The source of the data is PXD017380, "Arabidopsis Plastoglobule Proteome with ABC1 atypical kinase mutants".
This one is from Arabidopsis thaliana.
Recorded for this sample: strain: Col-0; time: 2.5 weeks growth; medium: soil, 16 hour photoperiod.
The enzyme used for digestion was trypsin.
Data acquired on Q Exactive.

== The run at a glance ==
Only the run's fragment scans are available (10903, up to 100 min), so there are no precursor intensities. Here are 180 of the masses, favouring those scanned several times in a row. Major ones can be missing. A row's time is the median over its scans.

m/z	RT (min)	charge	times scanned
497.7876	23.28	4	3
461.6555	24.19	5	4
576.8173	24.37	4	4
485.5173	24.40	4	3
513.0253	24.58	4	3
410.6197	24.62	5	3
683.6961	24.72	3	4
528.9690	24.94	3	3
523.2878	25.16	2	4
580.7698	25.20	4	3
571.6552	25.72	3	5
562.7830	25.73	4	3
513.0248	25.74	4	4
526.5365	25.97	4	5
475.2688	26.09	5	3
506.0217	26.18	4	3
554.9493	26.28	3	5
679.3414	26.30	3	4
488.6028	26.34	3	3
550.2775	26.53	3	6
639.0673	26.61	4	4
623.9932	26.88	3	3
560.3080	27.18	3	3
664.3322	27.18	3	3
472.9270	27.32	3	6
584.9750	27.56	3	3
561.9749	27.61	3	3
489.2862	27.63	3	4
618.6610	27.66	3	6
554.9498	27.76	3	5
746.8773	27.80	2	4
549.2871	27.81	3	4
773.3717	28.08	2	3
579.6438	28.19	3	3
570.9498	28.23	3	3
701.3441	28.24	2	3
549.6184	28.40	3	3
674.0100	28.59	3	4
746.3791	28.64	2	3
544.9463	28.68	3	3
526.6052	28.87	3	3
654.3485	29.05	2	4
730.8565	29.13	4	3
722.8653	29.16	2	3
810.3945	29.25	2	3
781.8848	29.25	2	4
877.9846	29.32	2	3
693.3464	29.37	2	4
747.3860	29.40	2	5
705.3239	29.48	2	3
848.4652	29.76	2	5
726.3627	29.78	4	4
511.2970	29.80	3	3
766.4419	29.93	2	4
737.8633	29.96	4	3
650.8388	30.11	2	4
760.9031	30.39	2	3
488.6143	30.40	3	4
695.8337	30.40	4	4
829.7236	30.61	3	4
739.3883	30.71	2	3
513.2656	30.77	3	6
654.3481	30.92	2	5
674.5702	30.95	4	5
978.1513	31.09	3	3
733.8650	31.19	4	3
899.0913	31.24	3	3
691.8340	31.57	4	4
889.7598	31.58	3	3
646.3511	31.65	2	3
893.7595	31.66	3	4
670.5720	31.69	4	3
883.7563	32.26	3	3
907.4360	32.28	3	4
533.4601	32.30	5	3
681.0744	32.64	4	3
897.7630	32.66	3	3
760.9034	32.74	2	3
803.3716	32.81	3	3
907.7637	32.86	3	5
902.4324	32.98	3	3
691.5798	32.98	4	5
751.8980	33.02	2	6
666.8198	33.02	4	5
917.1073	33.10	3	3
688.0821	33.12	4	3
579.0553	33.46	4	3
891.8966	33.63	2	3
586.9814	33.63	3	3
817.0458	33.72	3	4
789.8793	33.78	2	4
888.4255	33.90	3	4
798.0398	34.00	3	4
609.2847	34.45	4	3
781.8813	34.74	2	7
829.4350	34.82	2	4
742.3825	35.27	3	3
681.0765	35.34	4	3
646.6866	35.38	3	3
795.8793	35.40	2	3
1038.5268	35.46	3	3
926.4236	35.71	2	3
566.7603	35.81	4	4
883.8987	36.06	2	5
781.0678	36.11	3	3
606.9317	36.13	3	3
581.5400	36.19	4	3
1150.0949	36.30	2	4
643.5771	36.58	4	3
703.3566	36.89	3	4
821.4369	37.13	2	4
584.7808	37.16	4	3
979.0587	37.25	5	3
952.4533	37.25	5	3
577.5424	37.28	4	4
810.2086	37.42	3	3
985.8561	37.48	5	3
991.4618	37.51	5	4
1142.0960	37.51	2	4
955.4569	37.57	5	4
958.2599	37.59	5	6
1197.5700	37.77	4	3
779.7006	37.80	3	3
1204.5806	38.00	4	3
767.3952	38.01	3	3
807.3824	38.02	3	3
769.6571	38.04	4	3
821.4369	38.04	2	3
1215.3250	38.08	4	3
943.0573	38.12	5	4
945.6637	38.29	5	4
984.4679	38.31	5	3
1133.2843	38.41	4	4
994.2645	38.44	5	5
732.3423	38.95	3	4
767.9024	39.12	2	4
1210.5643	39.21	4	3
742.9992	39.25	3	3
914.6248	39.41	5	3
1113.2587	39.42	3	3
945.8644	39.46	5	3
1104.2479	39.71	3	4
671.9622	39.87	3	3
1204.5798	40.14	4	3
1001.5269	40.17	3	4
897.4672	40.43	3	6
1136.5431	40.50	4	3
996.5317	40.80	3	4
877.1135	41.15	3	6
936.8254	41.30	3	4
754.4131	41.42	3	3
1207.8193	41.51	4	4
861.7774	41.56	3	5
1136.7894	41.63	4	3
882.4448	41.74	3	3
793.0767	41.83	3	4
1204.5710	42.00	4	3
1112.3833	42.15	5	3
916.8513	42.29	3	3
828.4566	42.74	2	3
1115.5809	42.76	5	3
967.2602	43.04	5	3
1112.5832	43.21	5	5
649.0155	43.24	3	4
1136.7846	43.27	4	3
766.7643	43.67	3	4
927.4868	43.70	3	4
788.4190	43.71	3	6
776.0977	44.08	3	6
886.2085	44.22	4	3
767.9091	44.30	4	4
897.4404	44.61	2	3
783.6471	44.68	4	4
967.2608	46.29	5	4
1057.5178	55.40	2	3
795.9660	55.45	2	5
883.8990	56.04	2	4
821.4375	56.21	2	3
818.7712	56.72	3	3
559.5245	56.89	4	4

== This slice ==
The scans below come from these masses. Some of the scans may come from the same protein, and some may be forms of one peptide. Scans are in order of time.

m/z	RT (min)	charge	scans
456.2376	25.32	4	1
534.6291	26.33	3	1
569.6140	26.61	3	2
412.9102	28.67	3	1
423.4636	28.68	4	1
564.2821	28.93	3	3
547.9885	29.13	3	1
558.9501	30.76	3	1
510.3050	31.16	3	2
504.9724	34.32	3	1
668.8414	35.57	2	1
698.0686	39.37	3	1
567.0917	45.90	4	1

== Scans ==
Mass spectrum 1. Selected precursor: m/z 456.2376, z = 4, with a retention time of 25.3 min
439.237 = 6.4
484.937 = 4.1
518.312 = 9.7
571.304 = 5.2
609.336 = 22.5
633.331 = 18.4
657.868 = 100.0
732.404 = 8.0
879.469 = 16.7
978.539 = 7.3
Assignments: 518.31 y4, 633.33 y5 +D, 732.40 y6 +V, 879.47 y7 +F, 978.54 y8 +V, 609.34 y11(2+) +PAA, 657.87 y12(2+) +P, 571.30 int. PHPPAA
Peptide call: ASDPHPPAAVFVDKNTR
Conf.: 90%

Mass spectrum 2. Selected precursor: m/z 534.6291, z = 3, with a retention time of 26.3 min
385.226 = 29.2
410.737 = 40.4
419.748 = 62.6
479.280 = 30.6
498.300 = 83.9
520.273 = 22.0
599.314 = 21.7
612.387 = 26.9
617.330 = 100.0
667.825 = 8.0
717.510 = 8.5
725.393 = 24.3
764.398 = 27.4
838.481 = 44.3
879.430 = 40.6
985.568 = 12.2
Assignments: 520.27 y5, 617.33 y6 +P, 764.40 y7 +F, 879.43 y8 +D, 385.23 b3 +LRD, 498.30 b4 +L, 838.48 b7 +PKD, 419.75 b7(2+), 985.57 b8 +F, 599.31 y6-18, 410.74 b7-18(2+)
Peptide call: LRDLPKDFPSTNAK
Conf.: 90%

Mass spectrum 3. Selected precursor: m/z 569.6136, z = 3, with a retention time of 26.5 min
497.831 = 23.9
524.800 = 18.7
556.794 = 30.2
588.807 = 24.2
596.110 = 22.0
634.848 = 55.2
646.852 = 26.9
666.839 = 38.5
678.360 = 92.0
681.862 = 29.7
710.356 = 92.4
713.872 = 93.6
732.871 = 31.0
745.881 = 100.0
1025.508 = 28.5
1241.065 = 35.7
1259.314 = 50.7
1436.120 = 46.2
Assignments: 588.81 y9(2+), 666.84 y11(2+) +GV, 710.36 y12(2+) +S, 745.88 y13(2+) +A, 556.79 y9-64(2+), 678.36 y12-64(2+), 713.87 y13-64(2+)
Peptide call: TDASGVSM[+15.9949]LKEHLM[+15.9949]R
Conf.: 90%

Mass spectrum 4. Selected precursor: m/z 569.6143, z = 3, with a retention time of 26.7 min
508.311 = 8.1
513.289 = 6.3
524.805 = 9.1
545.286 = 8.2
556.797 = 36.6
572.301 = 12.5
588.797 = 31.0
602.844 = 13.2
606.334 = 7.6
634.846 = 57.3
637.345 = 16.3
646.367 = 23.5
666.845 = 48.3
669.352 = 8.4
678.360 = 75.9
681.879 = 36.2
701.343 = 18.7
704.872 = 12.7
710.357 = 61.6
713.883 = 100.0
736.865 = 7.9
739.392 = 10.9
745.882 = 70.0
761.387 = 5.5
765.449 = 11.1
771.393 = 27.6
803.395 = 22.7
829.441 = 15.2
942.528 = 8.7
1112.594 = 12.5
The same precursor as scan 3 and at about the same time. The peaks in common include that scan's y9(2+), y11(2+), y12(2+) and y13(2+).
Assignments: 572.30 y4, 701.34 y5 +E, 829.44 y6 +K, 942.53 y7 +L, 545.29 y8(2+) +M[+15.9949], 588.80 y9(2+) +S, 666.85 y11(2+) +GV, 710.36 y12(2+) +S, 745.88 y13(2+) +A, 803.40 y14(2+) +D, 637.35 y5-64, 513.29 y8-64(2+), 1112.59 y9-64, 634.85 y11-64(2+), 678.36 y12-64(2+), 713.88 y13-64(2+), 771.39 y14-64(2+)
Peptide call: TDASGVSM[+15.9949]LKEHLM[+15.9949]R
Conf.: 99%

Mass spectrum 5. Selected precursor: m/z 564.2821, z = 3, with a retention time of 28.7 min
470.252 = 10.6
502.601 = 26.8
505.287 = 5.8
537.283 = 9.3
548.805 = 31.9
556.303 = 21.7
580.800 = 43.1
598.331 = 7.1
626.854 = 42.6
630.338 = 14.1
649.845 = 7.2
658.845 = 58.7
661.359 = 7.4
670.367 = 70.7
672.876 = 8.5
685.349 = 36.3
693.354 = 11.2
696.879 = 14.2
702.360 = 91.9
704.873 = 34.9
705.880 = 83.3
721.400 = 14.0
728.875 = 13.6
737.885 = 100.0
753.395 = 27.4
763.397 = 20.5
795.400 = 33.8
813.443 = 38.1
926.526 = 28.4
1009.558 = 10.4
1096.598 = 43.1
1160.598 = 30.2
Against scan 3, the neutral mass is about 15.99 Da lighter. Shifted by that mass, divided by the ion's charge: that scan's y9(2+) to 580.80, y11(2+) to 658.85, y12(2+) to 702.36, y13(2+) to 737.89.
Assignments: 556.30 y4, 685.35 y5 +E, 813.44 y6 +K, 926.53 y7 +L, 537.28 y8(2+) +M[+15.9949], 1160.60 y9 +S, 580.80 y9(2+), 630.34 y10(2+) +V, 658.85 y11(2+) +G, 702.36 y12(2+) +S, 737.89 y13(2+) +A, 795.40 y14(2+) +D, 1009.56 y8-64, 505.29 y8-64(2+), 1096.60 y9-64, 548.81 y9-64(2+), 649.85 y11-18(2+), 670.37 y12-64(2+), 693.35 y12-18(2+), 705.88 y13-64(2+), 728.88 y13-18(2+), 763.40 y14-64(2+)
Peptide call: TDASGVSM[+15.9949]LKEHLMR
Conf.: 99%

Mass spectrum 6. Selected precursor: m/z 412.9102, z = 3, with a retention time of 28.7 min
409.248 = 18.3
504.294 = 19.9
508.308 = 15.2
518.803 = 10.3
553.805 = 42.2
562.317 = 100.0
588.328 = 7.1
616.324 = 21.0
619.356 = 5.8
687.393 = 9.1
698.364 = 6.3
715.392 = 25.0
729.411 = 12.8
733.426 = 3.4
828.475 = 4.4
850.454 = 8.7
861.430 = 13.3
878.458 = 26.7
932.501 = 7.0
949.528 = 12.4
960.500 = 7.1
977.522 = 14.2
Assignments: 409.25 y3 +YVK, 508.31 y4 +V, 733.43 y6 +PQ, 518.80 y8(2+) +RF, 562.32 y9(2+) +S, 504.29 b4, 729.41 b6 +PQ, 828.48 b7 +V, 553.81 y9-17(2+)
Peptide call: LSRFPQVYVK
Conf.: 99%

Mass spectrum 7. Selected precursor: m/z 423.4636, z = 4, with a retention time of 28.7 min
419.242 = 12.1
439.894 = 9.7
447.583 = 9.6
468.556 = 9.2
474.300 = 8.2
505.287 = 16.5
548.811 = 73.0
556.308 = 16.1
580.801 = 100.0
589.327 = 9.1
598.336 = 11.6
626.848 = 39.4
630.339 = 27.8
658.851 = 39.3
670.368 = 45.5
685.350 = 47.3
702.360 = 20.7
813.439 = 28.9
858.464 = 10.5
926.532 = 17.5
Same neutral mass as scan 5, at another charge and at about the same time. Recurring here: scan 5's y4, y5, y6, y7, y9(2+), y10(2+), y11(2+) and y12(2+).
Assignments: 419.24 y3 +LMR, 556.31 y4 +H, 685.35 y5 +E, 813.44 y6 +K, 926.53 y7 +L, 580.80 y9(2+) +SM[+15.9949], 630.34 y10(2+) +V, 658.85 y11(2+) +G, 702.36 y12(2+) +S, 598.34 y10-64(2+), 626.85 y11-64(2+), 670.37 y12-64(2+)
Peptide call: TDASGVSM[+15.9949]LKEHLMR
Conf.: 99%

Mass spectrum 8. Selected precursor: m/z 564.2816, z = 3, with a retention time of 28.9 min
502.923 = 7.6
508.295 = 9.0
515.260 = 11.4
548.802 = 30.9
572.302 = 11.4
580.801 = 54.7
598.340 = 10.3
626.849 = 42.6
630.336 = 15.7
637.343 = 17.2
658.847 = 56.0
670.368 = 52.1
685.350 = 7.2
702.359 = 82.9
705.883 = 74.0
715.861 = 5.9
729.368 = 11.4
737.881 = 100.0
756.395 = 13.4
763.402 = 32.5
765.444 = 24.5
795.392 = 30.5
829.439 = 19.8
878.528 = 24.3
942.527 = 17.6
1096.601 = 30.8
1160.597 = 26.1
Same precursor as scan 5 and at about the same time. A modification may sit on another residue here, which would move the fragments between the two sites. The peaks in common include scan 5's y9, y9(2+), y10(2+), y11(2+), y12(2+), y13(2+) and y14(2+).
Assignments: 572.30 y4, 829.44 y6 +KE, 942.53 y7 +L, 1160.60 y9 +SM, 580.80 y9(2+), 630.34 y10(2+) +V, 658.85 y11(2+) +G, 702.36 y12(2+) +S, 737.88 y13(2+) +A, 795.39 y14(2+) +D, 685.35 b13(2+), 637.34 y5-64, 765.44 y6-64, 878.53 y7-64, 1096.60 y9-64, 548.80 y9-64(2+), 598.34 y10-64(2+), 626.85 y11-64(2+), 670.37 y12-64(2+), 705.88 y13-64(2+), 729.37 y13-17(2+)
Peptide call: TDASGVSMLKEHLM[+15.9949]R
Conf.: 98%

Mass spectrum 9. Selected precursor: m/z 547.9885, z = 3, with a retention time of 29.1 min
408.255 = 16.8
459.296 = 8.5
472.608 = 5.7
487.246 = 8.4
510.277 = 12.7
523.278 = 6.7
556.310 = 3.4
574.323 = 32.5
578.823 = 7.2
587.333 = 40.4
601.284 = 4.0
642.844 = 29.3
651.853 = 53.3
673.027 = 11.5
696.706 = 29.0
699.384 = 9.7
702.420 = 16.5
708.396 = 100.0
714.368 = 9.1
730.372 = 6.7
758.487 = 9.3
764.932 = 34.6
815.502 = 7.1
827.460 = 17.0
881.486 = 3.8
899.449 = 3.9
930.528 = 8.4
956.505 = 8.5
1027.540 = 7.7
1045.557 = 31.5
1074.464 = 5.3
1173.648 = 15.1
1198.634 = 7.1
Assignments: 459.30 y5, 574.32 y6 +D, 702.42 y7 +K, 815.50 y8 +L, 408.26 y8(2+), 930.53 y9 +D, 1045.56 y10 +D, 523.28 y10(2+), 1173.65 y11 +K, 587.33 y11(2+), 651.85 y12(2+) +E, 708.40 y13(2+) +I, 764.93 y14(2+) +L, 827.46 b7, 556.31 y6-18, 1027.54 y10-18, 578.82 y11-17(2+), 642.84 y12-18(2+), 699.38 y13-18(2+)
Peptide call: LLIEKDDLKDVAAAK
Conf.: 99%

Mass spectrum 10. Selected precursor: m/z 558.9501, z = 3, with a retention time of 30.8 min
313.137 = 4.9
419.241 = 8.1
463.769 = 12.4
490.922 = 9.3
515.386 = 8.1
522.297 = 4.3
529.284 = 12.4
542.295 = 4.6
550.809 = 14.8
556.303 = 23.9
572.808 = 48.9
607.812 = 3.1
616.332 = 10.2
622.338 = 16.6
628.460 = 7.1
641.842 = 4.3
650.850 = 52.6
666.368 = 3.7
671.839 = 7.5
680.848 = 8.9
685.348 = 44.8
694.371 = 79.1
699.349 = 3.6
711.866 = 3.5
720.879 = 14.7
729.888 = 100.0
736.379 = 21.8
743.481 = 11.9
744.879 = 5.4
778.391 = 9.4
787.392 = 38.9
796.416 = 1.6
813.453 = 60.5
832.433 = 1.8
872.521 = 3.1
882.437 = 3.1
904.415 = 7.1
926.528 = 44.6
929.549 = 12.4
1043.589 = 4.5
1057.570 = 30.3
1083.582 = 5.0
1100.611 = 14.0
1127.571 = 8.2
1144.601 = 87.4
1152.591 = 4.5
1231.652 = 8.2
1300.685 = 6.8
Against scan 8, the neutral mass is about 15.99 Da lighter. Moved by the same mass, divided by the ion's charge: scan 8's y4 to 556.30, y6 to 813.45, y7 to 926.53, y9 to 1144.60, y9(2+) to 572.81.
Assignments: 419.24 y3 +LMR, 556.30 y4 +H, 685.35 y5 +E, 813.45 y6 +K, 926.53 y7 +L, 463.77 y7(2+), 1057.57 y8 +M, 529.28 y8(2+), 1144.60 y9 +S, 572.81 y9(2+), 622.34 y10(2+) +V, 1300.69 y11 +G, 650.85 y11(2+), 694.37 y12(2+) +S, 729.89 y13(2+) +A, 787.39 y14(2+) +D, 796.42 y6-17, 1127.57 y9-17, 641.84 y11-18(2+), 720.88 y13-18(2+), 778.39 y14-18(2+)
Peptide call: TDASGVSMLKEHLMR
Conf.: 99%
Looks chimeric with: ALQEMGNGEDLLVKR, charge 3, m/z 558.30; its peaks: 743.48 y6, 872.52 y7, 929.55 y8, 1043.59 y9, 1100.61 y10, 1231.65 y11

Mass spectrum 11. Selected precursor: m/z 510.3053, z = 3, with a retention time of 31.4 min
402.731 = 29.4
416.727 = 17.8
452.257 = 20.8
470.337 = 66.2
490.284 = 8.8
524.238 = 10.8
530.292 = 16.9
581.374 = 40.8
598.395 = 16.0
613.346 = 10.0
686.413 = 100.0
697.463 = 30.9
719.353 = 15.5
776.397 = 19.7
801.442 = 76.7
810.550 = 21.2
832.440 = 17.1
Assignments: 470.34 y4, 598.40 y5 +Q, 697.46 y6 +V, 810.55 y7 +L, 719.35 b5, 832.44 b6 +L, 416.73 b6(2+), 530.29 b8(2+) +VQ, 581.37 y5-17
Peptide call: KKM[+15.9949]WELVQPLLK
Conf.: 90%

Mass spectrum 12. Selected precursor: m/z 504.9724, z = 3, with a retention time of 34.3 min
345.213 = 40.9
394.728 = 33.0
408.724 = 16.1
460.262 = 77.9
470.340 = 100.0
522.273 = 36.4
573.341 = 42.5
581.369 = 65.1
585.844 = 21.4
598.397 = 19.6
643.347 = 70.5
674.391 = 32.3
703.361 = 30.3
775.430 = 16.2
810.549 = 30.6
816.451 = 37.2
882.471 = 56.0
Relative to scan 11, the neutral mass is about 16.00 Da lighter. Shared peaks include scan 11's y4, y5 and y7. Shifted by that mass, divided by the ion's charge: that scan's b5 to 703.36, b6 to 816.45, b6(2+) to 408.72.
Assignments: 470.34 y4, 598.40 y5 +Q, 810.55 y7 +LV, 703.36 b5, 816.45 b6 +L, 408.72 b6(2+), 581.37 y5-17
Peptide call: KKMWELVQPLLK
Conf.: 90%

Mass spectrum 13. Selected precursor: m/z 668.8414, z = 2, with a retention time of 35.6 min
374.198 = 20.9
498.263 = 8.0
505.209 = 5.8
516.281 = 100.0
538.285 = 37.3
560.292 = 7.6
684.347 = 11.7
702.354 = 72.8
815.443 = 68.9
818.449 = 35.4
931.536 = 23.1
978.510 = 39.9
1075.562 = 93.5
Assignments: 516.28 y5, 702.35 y6 +W, 815.44 y7 +L, 978.51 y8 +Y, 1075.56 y9 +P, 538.29 y9(2+), 684.35 y6-18, 505.21 b4-17, 560.29 int. PYLW
Peptide call: FNPYLWPSGQK
Conf.: 99%

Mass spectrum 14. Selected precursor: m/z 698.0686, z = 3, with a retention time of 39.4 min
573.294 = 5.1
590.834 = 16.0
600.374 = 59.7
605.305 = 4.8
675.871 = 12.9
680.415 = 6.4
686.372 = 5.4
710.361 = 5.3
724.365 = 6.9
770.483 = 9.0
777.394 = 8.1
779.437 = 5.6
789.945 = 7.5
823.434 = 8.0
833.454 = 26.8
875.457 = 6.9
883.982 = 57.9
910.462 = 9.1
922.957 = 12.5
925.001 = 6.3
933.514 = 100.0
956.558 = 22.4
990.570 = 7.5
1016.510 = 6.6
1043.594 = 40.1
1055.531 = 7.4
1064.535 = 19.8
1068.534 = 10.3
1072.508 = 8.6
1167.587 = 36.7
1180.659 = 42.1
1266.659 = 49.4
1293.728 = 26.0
Assignments: 600.37 y6, 770.48 y8 +AV, 956.56 y9 +W, 1043.59 y10 +S, 1180.66 y11 +H, 590.83 y11(2+), 1293.73 y12 +L, 789.95 y15(2+) +ADV, 833.45 y16(2+) +S, 883.98 y17(2+) +T, 933.51 y18(2+) +V, 875.46 y17-17(2+), 925.00 y18-17(2+)
Peptide call: IIVTSADVLHSWAVPSLGVK
Conf.: 99%

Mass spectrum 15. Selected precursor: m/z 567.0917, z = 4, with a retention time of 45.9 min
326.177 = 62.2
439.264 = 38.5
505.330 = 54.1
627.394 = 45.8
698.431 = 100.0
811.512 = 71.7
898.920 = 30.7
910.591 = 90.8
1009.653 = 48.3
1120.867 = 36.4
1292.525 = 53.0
Assignments: 627.39 y5, 698.43 y6 +A, 811.51 y7 +L, 910.59 y8 +V, 1009.65 y9 +V, 505.33 y9(2+)
Peptide call: YVPLDLLQGASVVVLANLKPR
Conf.: 90%

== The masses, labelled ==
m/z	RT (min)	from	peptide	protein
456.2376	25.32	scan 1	ASDPHPPAAVFVDKNTR	At5g08300
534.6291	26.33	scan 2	LRDLPKDFPSTNAK	CYSC1
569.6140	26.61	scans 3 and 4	TDASGVSM[+15.9949]LKEHLM[+15.9949]R	F24G16.250
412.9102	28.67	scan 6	LSRFPQVYVK	Catalytic/ hydrolase (Q682E0)
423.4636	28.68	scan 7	TDASGVSM[+15.9949]LKEHLMR	F24G16.250
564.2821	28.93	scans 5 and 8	TDASGVSM[+15.9949]LKEHLMR	F24G16.250
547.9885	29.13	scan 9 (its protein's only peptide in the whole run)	LLIEKDDLKDVAAAK	BCA2 (rests on one peptide)
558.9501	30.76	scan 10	TDASGVSMLKEHLMR	F24G16.250
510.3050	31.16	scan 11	KKM[+15.9949]WELVQPLLK	F24G16.250
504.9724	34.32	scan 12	KKMWELVQPLLK	F24G16.250
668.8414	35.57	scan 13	FNPYLWPSGQK	Catalytic/ hydrolase (Q682E0)
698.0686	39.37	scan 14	IIVTSADVLHSWAVPSLGVK	COX2
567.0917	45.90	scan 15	YVPLDLLQGASVVVLANLKPR	F24G16.250

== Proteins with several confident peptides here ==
- Scans 3, 4, 5, 7, 8, 10, 11, 12 and 15: 3 peptides of Nucleic acid-binding, OB-fold-like protein (F24G16.250, Q9M1X8). These scans cover residues 150-170 and 230-256 of its 273 residues.
- Scans 6 and 13: 2 peptides of Catalytic/ hydrolase (At2g35440, Q682E0). These scans cover residues 166-176 and 249-258 of its 346 residues.